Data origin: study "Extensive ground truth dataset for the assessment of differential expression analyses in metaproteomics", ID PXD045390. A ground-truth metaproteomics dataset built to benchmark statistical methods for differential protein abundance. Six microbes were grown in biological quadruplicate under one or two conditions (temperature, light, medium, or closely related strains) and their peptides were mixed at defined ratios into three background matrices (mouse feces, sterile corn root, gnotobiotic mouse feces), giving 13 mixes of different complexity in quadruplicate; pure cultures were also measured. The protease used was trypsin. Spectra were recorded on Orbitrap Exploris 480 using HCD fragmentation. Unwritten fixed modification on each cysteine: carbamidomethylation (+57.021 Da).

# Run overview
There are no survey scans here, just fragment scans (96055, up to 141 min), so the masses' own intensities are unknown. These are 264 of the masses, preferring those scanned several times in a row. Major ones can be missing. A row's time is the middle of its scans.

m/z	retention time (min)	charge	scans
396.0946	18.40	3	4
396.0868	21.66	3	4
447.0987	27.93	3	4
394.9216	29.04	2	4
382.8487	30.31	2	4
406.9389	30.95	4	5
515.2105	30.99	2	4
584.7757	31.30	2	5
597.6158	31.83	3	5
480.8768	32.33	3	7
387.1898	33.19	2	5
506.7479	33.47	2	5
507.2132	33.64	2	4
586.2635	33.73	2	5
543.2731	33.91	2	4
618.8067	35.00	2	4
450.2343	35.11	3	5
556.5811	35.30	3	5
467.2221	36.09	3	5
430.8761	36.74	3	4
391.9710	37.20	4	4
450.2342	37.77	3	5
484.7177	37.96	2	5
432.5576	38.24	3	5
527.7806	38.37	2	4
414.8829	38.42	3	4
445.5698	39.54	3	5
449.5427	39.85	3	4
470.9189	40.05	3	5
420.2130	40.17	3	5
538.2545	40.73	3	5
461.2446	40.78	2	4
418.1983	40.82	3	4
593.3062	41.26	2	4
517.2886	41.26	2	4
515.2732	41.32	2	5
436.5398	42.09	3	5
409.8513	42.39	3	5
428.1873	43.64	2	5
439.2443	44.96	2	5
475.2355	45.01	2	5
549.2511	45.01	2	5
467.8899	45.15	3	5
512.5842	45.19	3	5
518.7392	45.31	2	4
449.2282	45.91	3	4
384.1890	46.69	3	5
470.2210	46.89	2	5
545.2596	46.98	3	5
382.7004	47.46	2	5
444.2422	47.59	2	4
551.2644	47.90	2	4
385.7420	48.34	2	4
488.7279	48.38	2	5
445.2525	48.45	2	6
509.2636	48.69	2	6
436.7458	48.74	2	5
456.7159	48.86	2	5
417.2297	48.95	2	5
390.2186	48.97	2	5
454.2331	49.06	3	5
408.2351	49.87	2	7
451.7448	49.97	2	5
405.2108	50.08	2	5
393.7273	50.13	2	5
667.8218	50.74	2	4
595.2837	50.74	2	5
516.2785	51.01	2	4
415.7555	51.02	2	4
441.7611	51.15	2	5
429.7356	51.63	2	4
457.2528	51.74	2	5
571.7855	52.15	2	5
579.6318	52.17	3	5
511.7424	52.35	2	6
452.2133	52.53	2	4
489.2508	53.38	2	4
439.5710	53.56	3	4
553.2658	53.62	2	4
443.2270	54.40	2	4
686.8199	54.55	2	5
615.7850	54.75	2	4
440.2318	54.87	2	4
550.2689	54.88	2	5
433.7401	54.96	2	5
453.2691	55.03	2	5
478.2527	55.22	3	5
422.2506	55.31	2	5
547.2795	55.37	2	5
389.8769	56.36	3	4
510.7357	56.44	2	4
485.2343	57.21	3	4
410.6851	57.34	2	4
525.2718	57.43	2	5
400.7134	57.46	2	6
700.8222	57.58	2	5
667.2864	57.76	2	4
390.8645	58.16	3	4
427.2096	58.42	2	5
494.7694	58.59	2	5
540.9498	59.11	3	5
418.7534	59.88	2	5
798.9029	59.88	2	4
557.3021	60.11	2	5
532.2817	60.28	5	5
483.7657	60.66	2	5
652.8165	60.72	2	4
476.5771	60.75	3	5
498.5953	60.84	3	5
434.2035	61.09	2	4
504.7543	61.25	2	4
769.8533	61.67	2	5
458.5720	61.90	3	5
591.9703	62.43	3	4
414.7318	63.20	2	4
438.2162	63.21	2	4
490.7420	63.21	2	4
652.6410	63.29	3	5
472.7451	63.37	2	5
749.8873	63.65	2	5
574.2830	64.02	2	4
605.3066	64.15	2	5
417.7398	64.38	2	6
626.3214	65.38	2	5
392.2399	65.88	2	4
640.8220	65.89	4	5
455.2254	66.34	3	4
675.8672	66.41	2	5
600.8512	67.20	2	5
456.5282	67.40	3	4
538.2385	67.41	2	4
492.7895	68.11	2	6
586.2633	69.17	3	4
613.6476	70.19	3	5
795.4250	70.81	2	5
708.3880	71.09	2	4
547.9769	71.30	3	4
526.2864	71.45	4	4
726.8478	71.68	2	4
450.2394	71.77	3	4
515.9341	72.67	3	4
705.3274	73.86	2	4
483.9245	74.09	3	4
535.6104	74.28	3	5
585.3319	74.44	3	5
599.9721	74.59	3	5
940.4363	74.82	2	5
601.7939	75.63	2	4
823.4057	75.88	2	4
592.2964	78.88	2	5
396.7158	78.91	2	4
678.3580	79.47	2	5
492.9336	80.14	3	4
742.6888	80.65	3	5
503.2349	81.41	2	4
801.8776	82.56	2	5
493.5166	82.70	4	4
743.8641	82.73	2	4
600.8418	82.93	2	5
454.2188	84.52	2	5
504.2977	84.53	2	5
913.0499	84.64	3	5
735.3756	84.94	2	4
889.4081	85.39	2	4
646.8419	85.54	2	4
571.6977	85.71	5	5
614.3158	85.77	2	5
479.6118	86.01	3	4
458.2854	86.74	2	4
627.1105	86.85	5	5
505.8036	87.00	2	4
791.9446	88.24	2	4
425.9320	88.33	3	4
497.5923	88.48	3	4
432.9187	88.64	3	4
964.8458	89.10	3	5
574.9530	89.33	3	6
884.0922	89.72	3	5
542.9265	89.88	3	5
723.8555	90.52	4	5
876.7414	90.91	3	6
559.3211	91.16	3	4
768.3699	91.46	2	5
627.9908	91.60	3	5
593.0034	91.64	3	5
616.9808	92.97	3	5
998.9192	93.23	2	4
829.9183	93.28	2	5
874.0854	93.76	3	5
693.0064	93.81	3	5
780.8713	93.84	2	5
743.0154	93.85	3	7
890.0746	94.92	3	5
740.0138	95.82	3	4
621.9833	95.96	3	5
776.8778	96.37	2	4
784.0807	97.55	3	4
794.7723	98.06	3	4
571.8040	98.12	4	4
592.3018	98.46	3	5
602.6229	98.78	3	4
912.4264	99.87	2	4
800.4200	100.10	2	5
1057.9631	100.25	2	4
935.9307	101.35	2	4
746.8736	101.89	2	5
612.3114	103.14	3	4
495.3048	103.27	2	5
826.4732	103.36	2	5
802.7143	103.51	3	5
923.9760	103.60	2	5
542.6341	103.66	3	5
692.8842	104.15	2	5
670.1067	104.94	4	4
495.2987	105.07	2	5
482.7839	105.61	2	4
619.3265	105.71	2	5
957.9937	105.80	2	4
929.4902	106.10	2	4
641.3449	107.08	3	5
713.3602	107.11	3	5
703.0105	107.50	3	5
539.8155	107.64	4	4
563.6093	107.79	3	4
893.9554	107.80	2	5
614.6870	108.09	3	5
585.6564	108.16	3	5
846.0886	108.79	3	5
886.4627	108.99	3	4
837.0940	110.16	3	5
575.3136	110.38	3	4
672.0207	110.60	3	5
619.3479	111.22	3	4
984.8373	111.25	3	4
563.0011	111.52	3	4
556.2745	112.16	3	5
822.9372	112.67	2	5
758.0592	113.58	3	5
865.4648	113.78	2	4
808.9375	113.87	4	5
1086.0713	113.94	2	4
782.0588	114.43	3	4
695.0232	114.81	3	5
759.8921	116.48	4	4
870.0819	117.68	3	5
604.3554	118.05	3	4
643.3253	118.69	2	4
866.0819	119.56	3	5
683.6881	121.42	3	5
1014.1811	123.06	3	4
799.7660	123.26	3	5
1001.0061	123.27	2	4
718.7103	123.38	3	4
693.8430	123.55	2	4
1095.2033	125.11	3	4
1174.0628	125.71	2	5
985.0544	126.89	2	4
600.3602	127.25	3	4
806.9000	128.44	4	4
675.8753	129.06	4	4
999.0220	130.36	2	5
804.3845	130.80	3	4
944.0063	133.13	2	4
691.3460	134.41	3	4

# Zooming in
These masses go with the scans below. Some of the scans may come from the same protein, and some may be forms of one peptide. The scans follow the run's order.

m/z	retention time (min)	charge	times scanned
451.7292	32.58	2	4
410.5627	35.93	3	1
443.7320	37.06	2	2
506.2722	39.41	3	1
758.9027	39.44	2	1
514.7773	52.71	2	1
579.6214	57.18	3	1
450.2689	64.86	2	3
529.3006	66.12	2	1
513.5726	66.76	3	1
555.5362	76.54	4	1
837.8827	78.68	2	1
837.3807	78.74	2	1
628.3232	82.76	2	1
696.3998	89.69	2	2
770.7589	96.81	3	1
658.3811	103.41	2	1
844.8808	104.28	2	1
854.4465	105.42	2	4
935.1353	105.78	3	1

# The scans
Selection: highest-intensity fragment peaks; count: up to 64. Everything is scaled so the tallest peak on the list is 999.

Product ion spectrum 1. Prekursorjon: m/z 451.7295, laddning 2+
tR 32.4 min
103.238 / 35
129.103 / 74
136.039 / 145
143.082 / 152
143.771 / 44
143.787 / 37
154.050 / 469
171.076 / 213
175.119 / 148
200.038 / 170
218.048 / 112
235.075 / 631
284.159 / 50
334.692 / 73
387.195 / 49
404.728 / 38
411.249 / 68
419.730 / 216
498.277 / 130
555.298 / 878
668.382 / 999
Peak annotations: 175.119 y(1); 411.249 y(3); 498.277 y(4); 555.298 y(5); 668.382 y(6); 334.692 y(6)++; 235.075 b(2); 171.076 b(2)-CH4SO; 284.159 b(3)-CH4SO; 419.730 prec-CH4SO++
Proposed peptides: {"SM[Oxidation]LGSHVR": 0.99}

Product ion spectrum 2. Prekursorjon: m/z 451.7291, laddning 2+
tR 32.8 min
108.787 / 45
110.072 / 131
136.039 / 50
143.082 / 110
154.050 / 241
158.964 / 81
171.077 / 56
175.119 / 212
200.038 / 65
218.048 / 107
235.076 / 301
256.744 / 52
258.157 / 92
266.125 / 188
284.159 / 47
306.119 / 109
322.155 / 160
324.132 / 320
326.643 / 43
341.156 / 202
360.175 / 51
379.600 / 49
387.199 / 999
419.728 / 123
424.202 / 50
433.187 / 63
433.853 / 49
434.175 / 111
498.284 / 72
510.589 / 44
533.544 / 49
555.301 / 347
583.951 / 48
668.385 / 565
Same precursor as scan 1 and at about the same time. Recurring here: that scan's b(2), y(1), y(4), y(5) and y(6).
Peak annotations: 175.119 y(1); 498.284 y(4); 555.301 y(5); 668.385 y(6); 235.076 b(2); 171.077 b(2)-CH4SO; 284.159 b(3)-CH4SO; 419.728 prec-CH4SO++; 110.072 Imm-H
Proposed peptides: {"SM[Oxidation]LGSHVR": 0.98}

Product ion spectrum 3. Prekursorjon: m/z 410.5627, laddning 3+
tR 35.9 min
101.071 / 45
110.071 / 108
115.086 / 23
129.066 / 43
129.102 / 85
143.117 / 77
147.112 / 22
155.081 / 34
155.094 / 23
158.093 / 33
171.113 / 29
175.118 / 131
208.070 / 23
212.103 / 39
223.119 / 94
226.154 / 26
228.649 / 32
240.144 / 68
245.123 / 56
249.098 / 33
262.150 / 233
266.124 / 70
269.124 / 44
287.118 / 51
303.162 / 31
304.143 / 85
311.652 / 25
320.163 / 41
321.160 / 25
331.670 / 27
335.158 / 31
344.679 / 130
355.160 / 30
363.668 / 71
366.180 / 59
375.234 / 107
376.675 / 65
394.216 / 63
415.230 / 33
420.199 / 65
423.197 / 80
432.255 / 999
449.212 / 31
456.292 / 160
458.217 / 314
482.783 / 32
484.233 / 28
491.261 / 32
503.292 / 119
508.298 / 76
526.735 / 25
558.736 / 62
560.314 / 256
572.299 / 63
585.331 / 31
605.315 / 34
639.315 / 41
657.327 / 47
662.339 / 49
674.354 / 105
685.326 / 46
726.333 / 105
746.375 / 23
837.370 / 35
Peak annotations: 175.118 y(1); 456.292 y(4); 228.649 y(4)++; 585.331 y(5); 482.783 y(9)++; 266.124 b(2); 420.199 b(4); 158.093 y(1)-NH3; 249.098 b(2)-NH3; 101.071 Imm-Q; 110.071 Imm-H
Proposed peptides: {"HQPGPKEPALR": 0.75, "something unlisted": 0.25}
Probable second peptide in the scan: M[Oxidation]RPGPNGAGLSR (3+), giving 262.150 y(2); 304.143 b(2); 375.234 y(3); 432.255 y(4); 458.217 b(4); 503.292 y(5); 560.314 y(6); 674.354 y(7); 726.333 b(7)

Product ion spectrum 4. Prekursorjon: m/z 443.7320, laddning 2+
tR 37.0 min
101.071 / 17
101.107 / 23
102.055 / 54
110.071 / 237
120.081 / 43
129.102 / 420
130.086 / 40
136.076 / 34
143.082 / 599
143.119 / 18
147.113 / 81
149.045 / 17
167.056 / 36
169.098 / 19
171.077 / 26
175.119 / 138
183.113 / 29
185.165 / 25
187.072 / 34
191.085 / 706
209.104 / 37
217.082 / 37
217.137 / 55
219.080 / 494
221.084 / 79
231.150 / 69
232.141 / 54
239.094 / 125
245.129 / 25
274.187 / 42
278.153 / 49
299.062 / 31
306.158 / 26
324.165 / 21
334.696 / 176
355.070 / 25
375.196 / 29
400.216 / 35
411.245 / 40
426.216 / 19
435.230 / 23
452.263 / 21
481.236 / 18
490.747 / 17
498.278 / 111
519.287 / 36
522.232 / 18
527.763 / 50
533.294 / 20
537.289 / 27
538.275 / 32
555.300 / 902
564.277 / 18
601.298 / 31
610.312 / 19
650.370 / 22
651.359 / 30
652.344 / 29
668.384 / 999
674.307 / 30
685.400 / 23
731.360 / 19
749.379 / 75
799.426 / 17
Relative to scan 2, the neutral mass is about 15.99 Da lighter. Recurring here: scan 2's y(1), y(4), y(5) and y(6). Moved by the same mass: scan 2's b(2) to 219.080.
Peak annotations: 175.119 y(1); 274.187 y(2); 411.245 y(3); 498.278 y(4); 555.300 y(5); 278.153 y(5)++; 668.384 y(6); 334.696 y(6)++; 799.426 y(7); 400.216 y(7)++; 219.080 b(2); 537.289 y(5)-H2O; 538.275 y(5)-NH3; 650.370 y(6)-H2O; 651.359 y(6)-NH3; 191.085 a(2); 306.158 int(SHV-H2O); 324.165 int(SHV); 110.071 Imm-H
Proposed peptides: {"SMLGSHVR": 0.99}

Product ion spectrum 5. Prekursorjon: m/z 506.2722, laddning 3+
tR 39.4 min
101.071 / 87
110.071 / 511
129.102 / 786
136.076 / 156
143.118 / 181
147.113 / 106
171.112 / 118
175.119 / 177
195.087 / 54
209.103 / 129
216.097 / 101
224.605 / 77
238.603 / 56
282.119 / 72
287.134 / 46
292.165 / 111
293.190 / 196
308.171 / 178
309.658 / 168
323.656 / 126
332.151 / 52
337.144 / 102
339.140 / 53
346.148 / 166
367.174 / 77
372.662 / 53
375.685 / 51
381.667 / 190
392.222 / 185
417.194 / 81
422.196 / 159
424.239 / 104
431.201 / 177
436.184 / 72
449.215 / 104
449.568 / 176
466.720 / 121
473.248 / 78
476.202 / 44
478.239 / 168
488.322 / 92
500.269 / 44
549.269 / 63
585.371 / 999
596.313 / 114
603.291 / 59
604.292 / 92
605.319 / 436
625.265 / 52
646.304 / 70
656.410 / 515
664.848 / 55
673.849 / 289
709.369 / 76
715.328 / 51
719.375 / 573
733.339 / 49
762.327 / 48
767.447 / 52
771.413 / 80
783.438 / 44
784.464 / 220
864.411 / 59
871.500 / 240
Peak annotations: 175.119 y(1); 488.322 y(4); 585.371 y(5); 293.190 y(5)++; 656.410 y(6); 784.464 y(7); 871.500 y(8); 605.319 y(12)++; 673.849 y(13)++; 449.568 y(13)+++; 709.369 y(14)++; 473.248 y(14)+++; 171.112 b(2); 308.171 b(3); 646.304 b(7); 323.656 b(7)++; 733.339 b(8); 367.174 b(8)++; 431.201 b(9)++; 466.720 b(10)++; 767.447 y(7)-NH3; 596.313 y(12)-H2O++; 664.848 y(13)-H2O++; 715.328 b(8)-H2O; 422.196 b(9)-H2O++; 143.118 a(2); 500.269 prec-H2O+++; 195.087 int(HG); 209.103 int(AH); 216.097 int(SQ); 282.119 int(GSH); 287.134 int(SQA); 339.140 int(HGGS); 101.071 Imm-Q; 110.071 Imm-H
Proposed peptides: {"VAHGGSHSQAPSLLR": 0.99}

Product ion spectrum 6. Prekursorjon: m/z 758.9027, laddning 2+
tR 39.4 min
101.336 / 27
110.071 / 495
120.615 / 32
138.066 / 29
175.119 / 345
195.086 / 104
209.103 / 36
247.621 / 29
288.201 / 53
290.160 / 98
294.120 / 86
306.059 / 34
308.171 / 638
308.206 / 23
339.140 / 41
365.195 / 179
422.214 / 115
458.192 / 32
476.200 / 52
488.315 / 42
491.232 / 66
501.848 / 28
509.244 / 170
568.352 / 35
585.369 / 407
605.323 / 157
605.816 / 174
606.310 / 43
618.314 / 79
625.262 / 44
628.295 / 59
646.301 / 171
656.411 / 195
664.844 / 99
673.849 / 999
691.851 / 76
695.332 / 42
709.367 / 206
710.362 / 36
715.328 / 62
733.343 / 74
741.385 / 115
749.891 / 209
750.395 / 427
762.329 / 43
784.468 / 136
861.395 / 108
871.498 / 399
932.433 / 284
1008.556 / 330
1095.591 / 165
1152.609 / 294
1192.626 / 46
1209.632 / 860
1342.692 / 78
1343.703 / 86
Same neutral mass as scan 5, in a different charge state and at about the same time. The peaks in common include scan 5's y(4), y(5), y(6), y(7), y(8), y(12)++, y(13)++ and y(14)++.
Peak annotations: 175.119 y(1); 288.201 y(2); 488.315 y(4); 585.369 y(5); 656.411 y(6); 784.468 y(7); 871.498 y(8); 1008.556 y(9); 1095.591 y(10); 1152.609 y(11); 1209.632 y(12); 605.323 y(12)++; 673.849 y(13)++; 709.367 y(14)++; 308.171 b(3); 365.195 b(4); 422.214 b(5); 509.244 b(6); 646.301 b(7); 733.343 b(8); 861.395 b(9); 932.433 b(10); 1342.692 b(14); 568.352 y(5)-NH3; 664.844 y(13)-H2O++; 290.160 b(3)-H2O; 491.232 b(6)-H2O; 628.295 b(7)-H2O; 715.328 b(8)-H2O; 618.314 a(7); 749.891 prec-H2O++; 750.395 prec-NH3++; 195.086 int(HG); 209.103 int(AH); 339.140 int(HGGS); 110.071 Imm-H; 1343.703 b(14) M+1
Proposed peptides: {"VAHGGSHSQAPSLLR": 0.99}

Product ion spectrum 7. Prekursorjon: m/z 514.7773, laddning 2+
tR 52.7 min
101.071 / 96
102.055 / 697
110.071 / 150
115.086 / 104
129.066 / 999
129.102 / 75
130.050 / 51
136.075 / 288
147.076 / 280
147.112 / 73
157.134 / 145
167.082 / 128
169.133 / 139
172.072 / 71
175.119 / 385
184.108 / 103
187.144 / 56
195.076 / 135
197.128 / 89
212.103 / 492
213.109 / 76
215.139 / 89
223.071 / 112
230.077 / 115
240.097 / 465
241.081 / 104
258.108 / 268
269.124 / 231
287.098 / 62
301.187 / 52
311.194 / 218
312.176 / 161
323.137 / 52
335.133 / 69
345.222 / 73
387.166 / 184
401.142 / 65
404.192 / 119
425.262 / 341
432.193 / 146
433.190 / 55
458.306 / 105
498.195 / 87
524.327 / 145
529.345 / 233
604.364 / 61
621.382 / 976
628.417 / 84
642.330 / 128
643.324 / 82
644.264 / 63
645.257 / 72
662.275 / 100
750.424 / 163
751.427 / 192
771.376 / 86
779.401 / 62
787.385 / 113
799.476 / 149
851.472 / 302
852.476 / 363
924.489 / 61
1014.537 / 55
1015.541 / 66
Peak annotations: 175.119 y(1); 345.222 y(3); 458.306 y(4); 529.345 y(5); 628.417 y(6); 799.476 y(8); 230.077 b(2); 287.098 b(3); 401.142 b(4)
Proposed peptides: {"NDGNVAIAVR": 0.90}
Probable second peptide in the scan: EQPNGYTEPVLHR (3+), giving 258.108 b(2); 312.176 y(2); 425.262 y(3); 524.327 y(4); 621.382 y(5); 750.424 y(6); 851.472 y(7); 1014.537 y(8)

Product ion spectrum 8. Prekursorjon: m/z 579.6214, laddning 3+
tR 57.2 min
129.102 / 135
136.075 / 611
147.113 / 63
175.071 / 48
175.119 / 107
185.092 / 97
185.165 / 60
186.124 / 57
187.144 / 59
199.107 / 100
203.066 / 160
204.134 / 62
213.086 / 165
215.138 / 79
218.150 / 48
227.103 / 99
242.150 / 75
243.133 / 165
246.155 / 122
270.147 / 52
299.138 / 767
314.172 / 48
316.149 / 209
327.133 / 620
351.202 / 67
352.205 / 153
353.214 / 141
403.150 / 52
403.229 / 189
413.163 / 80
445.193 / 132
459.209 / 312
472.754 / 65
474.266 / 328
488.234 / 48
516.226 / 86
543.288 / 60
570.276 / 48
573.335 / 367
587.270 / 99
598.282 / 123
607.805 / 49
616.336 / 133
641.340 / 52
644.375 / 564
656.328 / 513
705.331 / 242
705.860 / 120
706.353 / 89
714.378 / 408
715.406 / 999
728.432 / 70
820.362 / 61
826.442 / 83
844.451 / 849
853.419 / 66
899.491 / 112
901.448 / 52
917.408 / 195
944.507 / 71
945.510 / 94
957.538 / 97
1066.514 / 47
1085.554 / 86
Peak annotations: 175.119 y(1); 246.155 y(2); 714.378 y(6); 899.491 y(8); 1085.554 y(10); 607.805 y(11)++; 656.328 y(12)++; 705.860 y(13)++; 327.133 b(2); 299.138 a(2); 413.163 int(PEGE); 598.282 int(PEGEGK); 136.075 Imm-Y
Proposed peptides: {"YYVPEGEGKPIEEAR": 0.99}
Probable second peptide in the scan: SDIEAAVAGGAAK (2+), giving 147.113 y(1); 203.066 b(2); 218.150 y(2); 316.149 b(3); 403.229 y(5); 445.193 b(4); 474.266 y(6); 516.226 b(5); 573.335 y(7); 644.375 y(8); 715.406 y(9); 844.451 y(10); 957.538 y(11)

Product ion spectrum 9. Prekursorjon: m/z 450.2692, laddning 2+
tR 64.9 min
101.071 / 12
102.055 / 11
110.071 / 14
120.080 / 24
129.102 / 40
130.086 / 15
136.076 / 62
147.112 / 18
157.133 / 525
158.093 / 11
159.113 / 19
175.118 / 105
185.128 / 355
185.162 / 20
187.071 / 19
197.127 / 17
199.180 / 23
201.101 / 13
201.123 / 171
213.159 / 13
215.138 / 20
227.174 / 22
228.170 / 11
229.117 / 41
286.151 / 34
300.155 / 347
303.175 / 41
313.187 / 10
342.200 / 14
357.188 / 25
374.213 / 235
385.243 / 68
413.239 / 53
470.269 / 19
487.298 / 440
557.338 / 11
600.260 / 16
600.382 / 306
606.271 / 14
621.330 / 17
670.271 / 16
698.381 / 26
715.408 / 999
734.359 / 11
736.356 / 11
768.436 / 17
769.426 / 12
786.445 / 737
Peak annotations: 175.118 y(1); 303.175 y(2); 374.213 y(3); 487.298 y(4); 600.382 y(5); 715.408 y(6); 786.445 y(7); 185.128 b(2); 300.155 b(3); 413.239 b(4); 158.093 y(1)-NH3; 286.151 y(2)-NH3; 357.188 y(3)-NH3; 470.269 y(4)-NH3; 698.381 y(6)-NH3; 768.436 y(7)-H2O; 157.133 a(2); 385.243 a(4); 187.071 int(AD); 199.180 int(IL-CO); 201.123 int(DI-CO); 227.174 int(IL); 229.117 int(DI); 313.187 int(LAQ); 342.200 int(DIL); 101.071 Imm-Q
Proposed peptides: {"IADILAQR": 0.99}

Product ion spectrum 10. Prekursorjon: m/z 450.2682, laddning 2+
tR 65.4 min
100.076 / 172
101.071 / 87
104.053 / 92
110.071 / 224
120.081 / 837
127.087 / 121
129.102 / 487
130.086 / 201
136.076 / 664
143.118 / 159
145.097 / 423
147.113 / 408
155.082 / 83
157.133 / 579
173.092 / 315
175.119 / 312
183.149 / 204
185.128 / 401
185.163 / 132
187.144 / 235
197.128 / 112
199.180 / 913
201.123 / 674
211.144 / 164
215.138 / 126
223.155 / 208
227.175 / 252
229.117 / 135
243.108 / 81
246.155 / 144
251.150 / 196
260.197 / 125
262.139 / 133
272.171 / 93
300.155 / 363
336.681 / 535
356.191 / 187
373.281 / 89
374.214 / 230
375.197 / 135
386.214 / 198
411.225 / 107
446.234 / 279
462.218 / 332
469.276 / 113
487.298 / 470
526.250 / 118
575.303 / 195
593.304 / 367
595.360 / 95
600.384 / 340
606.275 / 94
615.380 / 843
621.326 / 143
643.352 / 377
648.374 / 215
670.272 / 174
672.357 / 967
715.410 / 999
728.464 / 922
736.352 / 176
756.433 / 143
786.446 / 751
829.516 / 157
The same precursor as scan 9. The peaks in common include scan 9's b(2), b(3), y(1), y(3), y(4), y(5), y(6) and y(7).
Peak annotations: 175.119 y(1); 374.214 y(3); 487.298 y(4); 600.384 y(5); 715.410 y(6); 786.446 y(7); 185.128 b(2); 300.155 b(3); 157.133 a(2); 101.071 Imm-Q
Proposed peptides: {"IADILAQR": 0.99}
Probable second peptide in the scan: ATINQLLK (2+), giving 147.113 y(1); 173.092 b(2); 260.197 y(2); 373.281 y(3); 615.380 y(5); 728.464 y(6); 829.516 y(7)

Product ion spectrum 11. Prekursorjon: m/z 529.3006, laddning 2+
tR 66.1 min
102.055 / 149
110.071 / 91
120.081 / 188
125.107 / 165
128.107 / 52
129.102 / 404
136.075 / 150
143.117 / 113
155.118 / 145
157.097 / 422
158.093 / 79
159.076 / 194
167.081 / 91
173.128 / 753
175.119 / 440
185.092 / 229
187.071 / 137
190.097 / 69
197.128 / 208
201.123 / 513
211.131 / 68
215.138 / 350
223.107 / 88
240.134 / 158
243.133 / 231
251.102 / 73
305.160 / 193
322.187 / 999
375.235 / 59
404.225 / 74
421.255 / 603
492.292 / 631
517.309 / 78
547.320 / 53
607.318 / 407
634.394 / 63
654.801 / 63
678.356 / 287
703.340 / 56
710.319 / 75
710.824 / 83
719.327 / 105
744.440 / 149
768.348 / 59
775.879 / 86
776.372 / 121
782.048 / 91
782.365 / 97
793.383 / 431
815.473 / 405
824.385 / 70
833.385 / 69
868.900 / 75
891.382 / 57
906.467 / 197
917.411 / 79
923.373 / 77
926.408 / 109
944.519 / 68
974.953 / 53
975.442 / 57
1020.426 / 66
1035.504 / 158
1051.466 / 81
Peak annotations: 175.119 y(1); 404.225 y(3); 517.309 y(4); 744.440 y(7); 815.473 y(8); 944.519 y(9); 243.133 b(2); 158.093 y(1)-NH3; 215.138 a(2); 102.055 Imm-E
Proposed peptides: {"LEAGGLLTQR": 0.85, "something unlisted": 0.15}

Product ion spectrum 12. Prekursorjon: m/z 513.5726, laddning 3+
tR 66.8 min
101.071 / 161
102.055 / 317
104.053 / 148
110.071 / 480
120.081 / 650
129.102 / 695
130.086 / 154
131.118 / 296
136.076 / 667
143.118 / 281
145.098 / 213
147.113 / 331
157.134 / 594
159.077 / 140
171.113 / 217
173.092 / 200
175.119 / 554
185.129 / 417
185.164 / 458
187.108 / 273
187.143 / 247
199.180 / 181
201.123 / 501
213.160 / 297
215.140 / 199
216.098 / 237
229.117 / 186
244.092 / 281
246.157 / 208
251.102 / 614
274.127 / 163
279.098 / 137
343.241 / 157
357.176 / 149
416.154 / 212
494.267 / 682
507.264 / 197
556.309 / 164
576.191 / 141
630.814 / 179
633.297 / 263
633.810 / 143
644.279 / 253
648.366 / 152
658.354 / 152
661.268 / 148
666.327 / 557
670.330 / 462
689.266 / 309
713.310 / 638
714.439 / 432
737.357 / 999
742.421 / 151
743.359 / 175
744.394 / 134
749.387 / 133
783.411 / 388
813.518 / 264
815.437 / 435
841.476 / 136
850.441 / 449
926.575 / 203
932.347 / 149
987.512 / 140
Peak annotations: 175.119 y(1); 494.267 y(4); 666.327 y(6); 737.357 y(7); 850.441 y(8); 987.512 y(9); 633.297 y(11)++; 713.310 y(12)++; 274.127 b(2); 689.266 b(5); 416.154 int(YDH); 110.071 Imm-H; 136.076 Imm-Y
Proposed peptides: {"ICYDHLAGDYGVR": 0.99}
Probable second peptide in the scan: NELYNFAR (2+), giving 244.092 b(2); 246.157 y(2); 357.176 b(3); 507.264 y(4); 670.330 y(5); 783.411 y(6)

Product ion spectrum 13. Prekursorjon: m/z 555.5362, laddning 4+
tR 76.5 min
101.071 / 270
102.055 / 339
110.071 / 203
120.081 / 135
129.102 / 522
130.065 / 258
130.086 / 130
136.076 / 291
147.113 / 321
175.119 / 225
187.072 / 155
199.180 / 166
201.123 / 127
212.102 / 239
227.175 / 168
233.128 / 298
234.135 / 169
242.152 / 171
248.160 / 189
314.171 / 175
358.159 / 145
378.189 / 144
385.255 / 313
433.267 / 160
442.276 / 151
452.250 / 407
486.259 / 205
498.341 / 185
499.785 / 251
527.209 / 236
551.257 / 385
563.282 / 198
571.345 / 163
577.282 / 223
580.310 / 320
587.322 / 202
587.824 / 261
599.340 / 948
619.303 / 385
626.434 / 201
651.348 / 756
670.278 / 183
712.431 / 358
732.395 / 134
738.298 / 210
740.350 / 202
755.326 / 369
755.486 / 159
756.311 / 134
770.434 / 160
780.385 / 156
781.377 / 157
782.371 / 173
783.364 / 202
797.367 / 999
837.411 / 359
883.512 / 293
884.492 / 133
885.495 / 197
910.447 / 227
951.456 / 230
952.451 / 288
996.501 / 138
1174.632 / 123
Peak annotations: none
Proposed peptides: unassigned
Several fragments fit a peptide of similar m/z: KLDEILNGEAQGFTK (3+), giving 147.113 y(1); 248.160 y(2); 452.250 y(4); 486.259 b(4); 580.310 y(5); 599.340 b(5); 651.348 y(6); 780.385 y(7); 837.411 y(8); 951.456 y(9)

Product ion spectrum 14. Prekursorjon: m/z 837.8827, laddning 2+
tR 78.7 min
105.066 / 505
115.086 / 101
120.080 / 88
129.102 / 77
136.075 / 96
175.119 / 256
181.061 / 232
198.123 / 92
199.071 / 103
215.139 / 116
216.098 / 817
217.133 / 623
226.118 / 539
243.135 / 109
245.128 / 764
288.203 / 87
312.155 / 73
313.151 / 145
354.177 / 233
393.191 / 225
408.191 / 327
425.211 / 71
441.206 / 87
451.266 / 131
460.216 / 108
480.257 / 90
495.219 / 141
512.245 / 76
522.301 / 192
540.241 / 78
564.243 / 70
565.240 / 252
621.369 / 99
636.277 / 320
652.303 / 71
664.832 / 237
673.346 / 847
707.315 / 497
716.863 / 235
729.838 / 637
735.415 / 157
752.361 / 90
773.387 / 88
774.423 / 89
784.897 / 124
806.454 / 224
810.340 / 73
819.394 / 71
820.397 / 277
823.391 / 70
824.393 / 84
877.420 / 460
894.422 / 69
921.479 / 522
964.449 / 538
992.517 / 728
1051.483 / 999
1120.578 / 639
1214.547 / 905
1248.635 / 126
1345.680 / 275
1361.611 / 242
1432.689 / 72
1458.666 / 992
Peak annotations: 175.119 y(1); 393.191 y(3); 565.240 y(5); 636.277 y(6); 707.315 y(7); 820.397 y(8); 877.420 y(9); 964.449 y(10); 1051.483 y(11); 1214.547 y(12); 1361.611 y(13); 1458.666 y(14); 729.838 y(14)++; 216.098 b(2); 313.151 b(3); 460.216 b(4); 199.071 b(2)-NH3; 198.123 int(QP-CO); 217.133 int(PF-CO); 226.118 int(QP); 245.128 int(PF); 408.191 int(PFY); 120.080 Imm-F; 136.075 Imm-Y
Proposed peptides: {"SQPFYSSGLAAGDSMR at M+1": 0.99}

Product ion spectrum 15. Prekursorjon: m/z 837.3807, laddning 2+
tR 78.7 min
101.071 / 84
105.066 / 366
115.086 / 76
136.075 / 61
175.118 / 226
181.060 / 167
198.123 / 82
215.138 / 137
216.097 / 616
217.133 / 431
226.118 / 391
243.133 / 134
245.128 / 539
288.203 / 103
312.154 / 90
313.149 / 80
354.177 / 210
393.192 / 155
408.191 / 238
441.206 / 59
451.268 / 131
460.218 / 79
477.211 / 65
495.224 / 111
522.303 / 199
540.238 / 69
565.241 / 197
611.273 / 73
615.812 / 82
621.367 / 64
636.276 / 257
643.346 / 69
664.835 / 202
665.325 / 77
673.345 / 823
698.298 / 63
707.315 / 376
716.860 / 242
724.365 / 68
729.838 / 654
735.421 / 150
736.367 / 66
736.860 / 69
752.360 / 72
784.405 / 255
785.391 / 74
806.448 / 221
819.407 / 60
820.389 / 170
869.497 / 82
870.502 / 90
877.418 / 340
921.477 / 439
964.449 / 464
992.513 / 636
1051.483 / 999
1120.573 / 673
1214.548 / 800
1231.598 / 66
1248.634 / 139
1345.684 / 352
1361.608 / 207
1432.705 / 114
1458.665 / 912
Peak annotations: 175.118 y(1); 393.192 y(3); 565.241 y(5); 636.276 y(6); 707.315 y(7); 820.389 y(8); 877.418 y(9); 964.449 y(10); 1051.483 y(11); 1214.548 y(12); 1361.608 y(13); 1458.665 y(14); 729.838 y(14)++; 216.097 b(2); 313.149 b(3); 460.218 b(4); 198.123 int(QP-CO); 217.133 int(PF-CO); 226.118 int(QP); 245.128 int(PF); 408.191 int(PFY); 495.224 int(PFYS); 101.071 Imm-Q; 136.075 Imm-Y
Proposed peptides: {"SQPFYSSGLAAGDSMR": 0.99}
Probable second peptide in the scan: ELSPQQADANVAYLR (2+), giving 243.133 b(2); 288.203 y(2); 451.268 y(3); 522.303 y(4); 621.367 y(5); 806.448 y(7); 921.477 y(8); 992.513 y(9); 1120.573 y(10); 1248.634 y(11); 1345.684 y(12)

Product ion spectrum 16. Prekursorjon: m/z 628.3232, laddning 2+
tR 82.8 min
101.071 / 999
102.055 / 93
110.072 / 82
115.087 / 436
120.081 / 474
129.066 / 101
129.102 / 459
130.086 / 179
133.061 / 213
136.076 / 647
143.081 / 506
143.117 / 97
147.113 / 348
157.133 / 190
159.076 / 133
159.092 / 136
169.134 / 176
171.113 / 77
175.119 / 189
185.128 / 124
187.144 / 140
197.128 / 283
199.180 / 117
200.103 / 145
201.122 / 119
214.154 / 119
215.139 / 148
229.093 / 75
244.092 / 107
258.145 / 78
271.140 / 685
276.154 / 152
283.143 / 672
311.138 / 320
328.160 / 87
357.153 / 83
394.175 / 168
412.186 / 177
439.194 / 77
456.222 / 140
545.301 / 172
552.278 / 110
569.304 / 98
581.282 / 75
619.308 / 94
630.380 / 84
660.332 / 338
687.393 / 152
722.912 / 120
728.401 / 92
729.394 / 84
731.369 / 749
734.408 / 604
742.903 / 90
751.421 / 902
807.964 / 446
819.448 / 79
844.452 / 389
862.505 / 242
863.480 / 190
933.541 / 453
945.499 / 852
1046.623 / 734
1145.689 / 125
Peak annotations: 175.119 y(1); 545.301 y(5); 660.332 y(6); 731.369 y(7); 844.452 y(8); 945.499 y(9); 311.138 b(2); 412.186 b(3); 394.175 b(3)-H2O; 283.143 a(2); 619.308 prec-H2O++; 102.055 Imm-E; 120.081 Imm-F; 136.076 Imm-Y
Proposed peptides: {"YFTLADEAVAR": 0.99}
Probable second peptide in the scan: AAQLGANNVLAKPFTIEK (3+), giving 143.081 b(2); 147.113 y(1); 271.140 b(3); 276.154 y(2); 734.408 y(6); 862.505 y(7); 933.541 y(8); 1046.623 y(9); 1145.689 y(10)

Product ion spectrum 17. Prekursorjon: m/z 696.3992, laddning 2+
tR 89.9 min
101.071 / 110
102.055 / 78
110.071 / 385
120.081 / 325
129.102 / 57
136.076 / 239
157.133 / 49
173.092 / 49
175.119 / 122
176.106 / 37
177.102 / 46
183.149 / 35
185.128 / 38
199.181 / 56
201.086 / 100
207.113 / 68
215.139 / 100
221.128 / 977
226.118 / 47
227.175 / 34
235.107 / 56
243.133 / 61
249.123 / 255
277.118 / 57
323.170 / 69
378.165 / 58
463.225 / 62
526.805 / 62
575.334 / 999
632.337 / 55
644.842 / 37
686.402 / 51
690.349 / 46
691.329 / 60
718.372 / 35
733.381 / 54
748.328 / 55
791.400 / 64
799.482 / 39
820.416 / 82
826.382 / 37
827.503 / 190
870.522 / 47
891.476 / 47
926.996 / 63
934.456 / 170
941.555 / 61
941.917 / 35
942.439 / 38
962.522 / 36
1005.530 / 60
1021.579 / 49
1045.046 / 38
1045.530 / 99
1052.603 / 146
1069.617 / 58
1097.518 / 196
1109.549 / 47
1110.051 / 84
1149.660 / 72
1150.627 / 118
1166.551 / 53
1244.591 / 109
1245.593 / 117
Peak annotations: 175.119 y(1); 827.503 y(7); 1052.603 y(9); 526.805 y(9)++; 1149.660 y(10); 575.334 y(10)++; 243.133 b(2); 791.400 b(7); 102.055 a(1); 215.139 a(2); 323.170 int(PPQ); 101.071 Imm-Q
Proposed peptides: {"ELPPQPETVILR": 0.55, "something unlisted": 0.45}
Probable second peptide in the scan: TFEALEGANRPIVHFYNSTSELQR (4+), giving 249.123 b(2); 378.165 b(3); 632.337 y(5); 691.329 b(6); 733.381 y(6); 820.416 y(7); 934.456 y(8); 1097.518 y(9); 1244.591 y(10)

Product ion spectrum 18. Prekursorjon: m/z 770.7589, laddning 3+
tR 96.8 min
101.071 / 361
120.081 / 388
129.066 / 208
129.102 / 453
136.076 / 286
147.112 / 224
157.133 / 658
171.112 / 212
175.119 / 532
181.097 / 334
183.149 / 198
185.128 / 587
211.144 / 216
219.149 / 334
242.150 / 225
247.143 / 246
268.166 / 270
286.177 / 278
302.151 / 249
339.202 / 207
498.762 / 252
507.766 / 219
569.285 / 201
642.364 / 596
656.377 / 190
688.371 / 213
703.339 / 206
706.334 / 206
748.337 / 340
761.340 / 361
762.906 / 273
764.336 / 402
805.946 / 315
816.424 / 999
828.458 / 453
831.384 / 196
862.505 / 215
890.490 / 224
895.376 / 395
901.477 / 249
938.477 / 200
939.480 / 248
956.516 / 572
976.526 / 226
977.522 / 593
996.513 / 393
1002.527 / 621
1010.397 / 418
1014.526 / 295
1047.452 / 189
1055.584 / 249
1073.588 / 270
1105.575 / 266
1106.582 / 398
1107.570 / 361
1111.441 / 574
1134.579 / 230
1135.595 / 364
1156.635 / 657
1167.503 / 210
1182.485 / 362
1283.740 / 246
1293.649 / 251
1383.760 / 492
Peak annotations: 147.112 y(1); 656.377 y(6); 956.516 y(9); 1055.584 y(10); 1156.635 y(11); 1383.760 y(14); 805.946 y(17)++; 977.522 y(20)++; 185.128 b(2); 286.177 b(3); 129.102 y(1)-H2O; 939.480 y(9)-NH3; 268.166 b(3)-H2O; 339.202 b(4)-H2O; 1073.588 b(23)-H2O++; 157.133 a(2); 242.150 int(LAG); 101.071 Imm-Q
Proposed peptides: {"ALTATELAGVGGITVQTASTHLAK": 0.99}
Probable second peptide in the scan: IPSAVGYQPTLATDM[Oxidation]GQMQER (3+), giving 175.119 y(1); 211.144 b(2); 688.371 b(7); 748.337 y(6); 816.424 b(8); 895.376 y(7); 1010.397 y(8); 1014.526 b(10); 1182.485 y(10)

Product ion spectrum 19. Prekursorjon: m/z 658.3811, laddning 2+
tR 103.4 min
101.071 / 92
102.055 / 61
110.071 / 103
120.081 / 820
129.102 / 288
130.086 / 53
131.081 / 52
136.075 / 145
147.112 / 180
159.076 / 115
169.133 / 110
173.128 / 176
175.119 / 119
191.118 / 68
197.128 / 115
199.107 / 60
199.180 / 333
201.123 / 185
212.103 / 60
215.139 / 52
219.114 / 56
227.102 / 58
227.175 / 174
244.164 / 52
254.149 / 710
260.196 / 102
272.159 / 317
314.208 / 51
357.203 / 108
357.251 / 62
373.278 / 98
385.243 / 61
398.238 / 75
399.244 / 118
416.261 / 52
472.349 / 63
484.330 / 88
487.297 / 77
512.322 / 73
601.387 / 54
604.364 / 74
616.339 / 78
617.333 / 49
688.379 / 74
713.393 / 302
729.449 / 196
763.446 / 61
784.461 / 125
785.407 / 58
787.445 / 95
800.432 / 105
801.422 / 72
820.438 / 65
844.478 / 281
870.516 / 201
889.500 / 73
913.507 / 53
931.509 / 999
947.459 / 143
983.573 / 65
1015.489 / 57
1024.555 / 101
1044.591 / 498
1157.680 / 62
Peak annotations: 147.112 y(1); 260.196 y(2); 373.278 y(3); 472.349 y(4); 601.387 y(5); 729.449 y(7); 844.478 y(8); 931.509 y(9); 1044.591 y(10); 1157.680 y(11); 159.076 b(2); 272.159 b(3); 385.243 b(4); 129.102 y(1)-H2O; 130.086 y(1)-NH3; 913.507 y(9)-H2O; 254.149 b(3)-H2O; 131.081 a(2); 244.164 a(3); 357.251 a(4); 173.128 int(SI-CO); 199.180 int(IL-CO); 201.123 int(SI); 227.175 int(IL); 314.208 int(SIL); 102.055 Imm-E
Proposed peptides: {"ASILSDGAEVLLK": 0.90}
Probable second peptide in the scan: IGAVHSVVFGGFSPEALAGR (3+), giving 175.119 y(1); 416.261 y(4); 487.297 y(5); 616.339 y(6); 713.393 y(7); 763.446 b(8); 1024.555 b(11)

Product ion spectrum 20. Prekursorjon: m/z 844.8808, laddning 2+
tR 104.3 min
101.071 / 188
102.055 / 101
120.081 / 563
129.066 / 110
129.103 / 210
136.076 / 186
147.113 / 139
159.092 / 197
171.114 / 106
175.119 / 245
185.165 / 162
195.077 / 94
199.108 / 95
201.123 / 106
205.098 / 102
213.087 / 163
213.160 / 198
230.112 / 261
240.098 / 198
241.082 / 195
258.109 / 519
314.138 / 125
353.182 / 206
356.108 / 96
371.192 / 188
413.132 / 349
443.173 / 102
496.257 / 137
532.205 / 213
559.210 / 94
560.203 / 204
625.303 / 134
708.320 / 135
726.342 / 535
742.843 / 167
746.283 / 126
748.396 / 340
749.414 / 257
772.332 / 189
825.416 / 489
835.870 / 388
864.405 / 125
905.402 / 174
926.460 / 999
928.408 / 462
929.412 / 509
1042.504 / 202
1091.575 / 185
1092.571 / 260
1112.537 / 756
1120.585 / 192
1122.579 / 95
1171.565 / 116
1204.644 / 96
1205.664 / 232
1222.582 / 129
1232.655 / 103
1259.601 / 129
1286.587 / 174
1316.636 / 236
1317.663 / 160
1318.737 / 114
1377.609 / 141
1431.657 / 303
Peak annotations: 175.119 y(1); 496.257 y(4); 625.303 y(5); 726.342 y(6); 825.416 y(7); 926.460 y(8); 1112.537 y(9); 1259.601 y(10); 1316.636 y(11); 1431.657 y(12); 258.109 b(2); 708.320 y(6)-H2O; 772.332 y(13)-NH3++; 240.098 b(2)-H2O; 241.082 b(2)-NH3; 356.108 b(3)-NH3; 413.132 b(4)-NH3; 559.210 b(5)-H2O; 560.203 b(5)-NH3; 746.283 b(6)-NH3; 101.071 a(1); 230.112 a(2); 835.870 prec-H2O++; 201.123 int(TV); 205.098 int(GF); 102.055 Imm-E; 120.081 Imm-F; 159.092 Imm-W
Proposed peptides: {"QEDGFWTVTESSFR": 0.99}

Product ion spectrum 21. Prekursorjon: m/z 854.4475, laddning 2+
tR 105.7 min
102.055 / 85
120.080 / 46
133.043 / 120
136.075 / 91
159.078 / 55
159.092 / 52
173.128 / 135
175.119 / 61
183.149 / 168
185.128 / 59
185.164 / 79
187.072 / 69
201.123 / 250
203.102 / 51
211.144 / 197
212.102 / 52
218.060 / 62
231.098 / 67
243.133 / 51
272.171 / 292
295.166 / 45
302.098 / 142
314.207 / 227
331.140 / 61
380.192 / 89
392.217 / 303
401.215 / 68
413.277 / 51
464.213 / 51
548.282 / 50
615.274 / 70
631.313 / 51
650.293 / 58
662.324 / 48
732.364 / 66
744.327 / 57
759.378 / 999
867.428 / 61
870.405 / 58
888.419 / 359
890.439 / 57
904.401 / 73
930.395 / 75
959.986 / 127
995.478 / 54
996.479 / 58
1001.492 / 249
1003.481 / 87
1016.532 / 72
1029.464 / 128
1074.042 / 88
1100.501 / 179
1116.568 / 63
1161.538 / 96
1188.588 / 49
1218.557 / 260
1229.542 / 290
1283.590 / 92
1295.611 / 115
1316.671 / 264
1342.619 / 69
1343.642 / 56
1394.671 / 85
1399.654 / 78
Peak annotations: 295.166 y(2); 392.217 y(3); 995.478 y(8); 1295.611 y(11); 1394.671 y(12); 201.123 b(2); 314.207 b(3); 413.277 b(4); 1316.671 b(12); 173.128 a(2); 102.055 Imm-E; 136.075 Imm-Y; 996.479 y(8) M+1
Proposed peptides: {"SLLVDGKPVYDEPLY": 0.90}
Probable second peptide in the scan: TETQFHADVAELGCLEPNFEPR (3+), giving 175.119 y(1); 231.098 b(2); 272.171 y(2); 401.215 y(3); 548.282 y(4); 662.324 y(5); 744.327 b(6); 759.378 y(6); 888.419 y(7); 930.395 b(8); 1029.464 b(9); 1100.501 b(10); 1161.538 y(9); 1218.557 y(10); 1229.542 b(11); 1342.619 b(12); 1399.654 b(13)

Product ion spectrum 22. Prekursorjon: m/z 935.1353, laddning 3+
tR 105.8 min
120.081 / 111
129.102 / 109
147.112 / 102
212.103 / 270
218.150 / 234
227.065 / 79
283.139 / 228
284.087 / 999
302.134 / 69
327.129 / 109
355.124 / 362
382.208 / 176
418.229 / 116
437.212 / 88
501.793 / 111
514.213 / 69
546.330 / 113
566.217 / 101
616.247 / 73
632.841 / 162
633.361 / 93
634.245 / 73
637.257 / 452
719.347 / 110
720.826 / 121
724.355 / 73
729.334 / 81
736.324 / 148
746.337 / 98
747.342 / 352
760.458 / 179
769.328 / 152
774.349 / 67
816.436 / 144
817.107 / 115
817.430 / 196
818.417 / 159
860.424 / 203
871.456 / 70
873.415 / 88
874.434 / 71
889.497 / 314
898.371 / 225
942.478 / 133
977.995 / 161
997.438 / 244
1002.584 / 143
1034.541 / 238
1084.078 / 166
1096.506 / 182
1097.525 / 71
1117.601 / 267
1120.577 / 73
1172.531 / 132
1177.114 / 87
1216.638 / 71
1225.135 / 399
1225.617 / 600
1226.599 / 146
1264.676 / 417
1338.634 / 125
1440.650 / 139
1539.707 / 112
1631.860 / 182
Peak annotations: none
Proposed peptides: unassigned
Several fragments fit a peptide of similar m/z: TAETELEVVEGM[Oxidation]QFDR (2+), giving 302.134 b(3); 437.212 y(3); 769.328 y(6); 774.349 b(7); 873.415 b(8); 898.371 y(7); 997.438 y(8); 1096.506 y(9); 1338.634 y(11)

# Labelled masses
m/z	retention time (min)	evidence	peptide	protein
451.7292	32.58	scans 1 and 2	SM[Oxidation]LGSHVR	pssJ
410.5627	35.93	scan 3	HQPGPKEPALR (uncertain)	Transcriptional regulator (Q1MKD6), if the peptide is right
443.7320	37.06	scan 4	SMLGSHVR	pssJ
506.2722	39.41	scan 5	VAHGGSHSQAPSLLR	pssJ
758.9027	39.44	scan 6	VAHGGSHSQAPSLLR	pssJ
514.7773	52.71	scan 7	NDGNVAIAVR	GDYXXLXY domain-containing protein (Q1MHL0)
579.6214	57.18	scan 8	YYVPEGEGKPIEEAR	GDYXXLXY domain-containing protein (Q1MHL0)
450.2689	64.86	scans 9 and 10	IADILAQR	pssJ
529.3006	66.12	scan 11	LEAGGLLTQR	Transcriptional regulator (Q1MKD6)
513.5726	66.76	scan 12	ICYDHLAGDYGVR	Transcriptional regulator (Q1MKD6)
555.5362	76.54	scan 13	unlabelled	-
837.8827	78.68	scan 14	SQPFYSSGLAAGDSMR at M+1	GDYXXLXY domain-containing protein (Q1MHL0)
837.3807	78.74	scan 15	SQPFYSSGLAAGDSMR	GDYXXLXY domain-containing protein (Q1MHL0)
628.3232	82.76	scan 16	YFTLADEAVAR	Transcriptional regulator (Q1MKD6)
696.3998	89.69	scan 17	ELPPQPETVILR (uncertain)	GDYXXLXY domain-containing protein (Q1MHL0), if the peptide is right
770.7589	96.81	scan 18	ALTATELAGVGGITVQTASTHLAK	Transcriptional regulator (Q1MKD6)
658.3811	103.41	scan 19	ASILSDGAEVLLK	GDYXXLXY domain-containing protein (Q1MHL0)
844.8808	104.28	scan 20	QEDGFWTVTESSFR	GDYXXLXY domain-containing protein (Q1MHL0)
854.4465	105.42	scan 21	SLLVDGKPVYDEPLY	GDYXXLXY domain-containing protein (Q1MHL0)
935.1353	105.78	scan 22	unlabelled	-

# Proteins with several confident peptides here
- Scans 1, 2, 4, 5, 6, 9 and 10: 3 peptides of Galactosyl transferase (pssJ, Q1MD41, Rhizobium johnstonii). These scans cover residues 186-201 and 217-231 of its 273 residues.
- Scans 7, 8, 14, 15, 19, 20 and 21: 6 peptides of GDYXXLXY domain-containing protein (RL2061, Q1MHL0, Rhizobium johnstonii). These scans cover residues 37-49, 98-111, 124-139, 147-171 and 182-196 of its 196 residues. Scan 17 may belong here too.
- Scans 11, 12, 16 and 18: 4 peptides of Transcriptional regulator (RL1072, Q1MKD6, Rhizobium johnstonii). These scans cover residues 31-64, 71-81 and 112-124 of its 228 residues. Scan 3 may belong here too.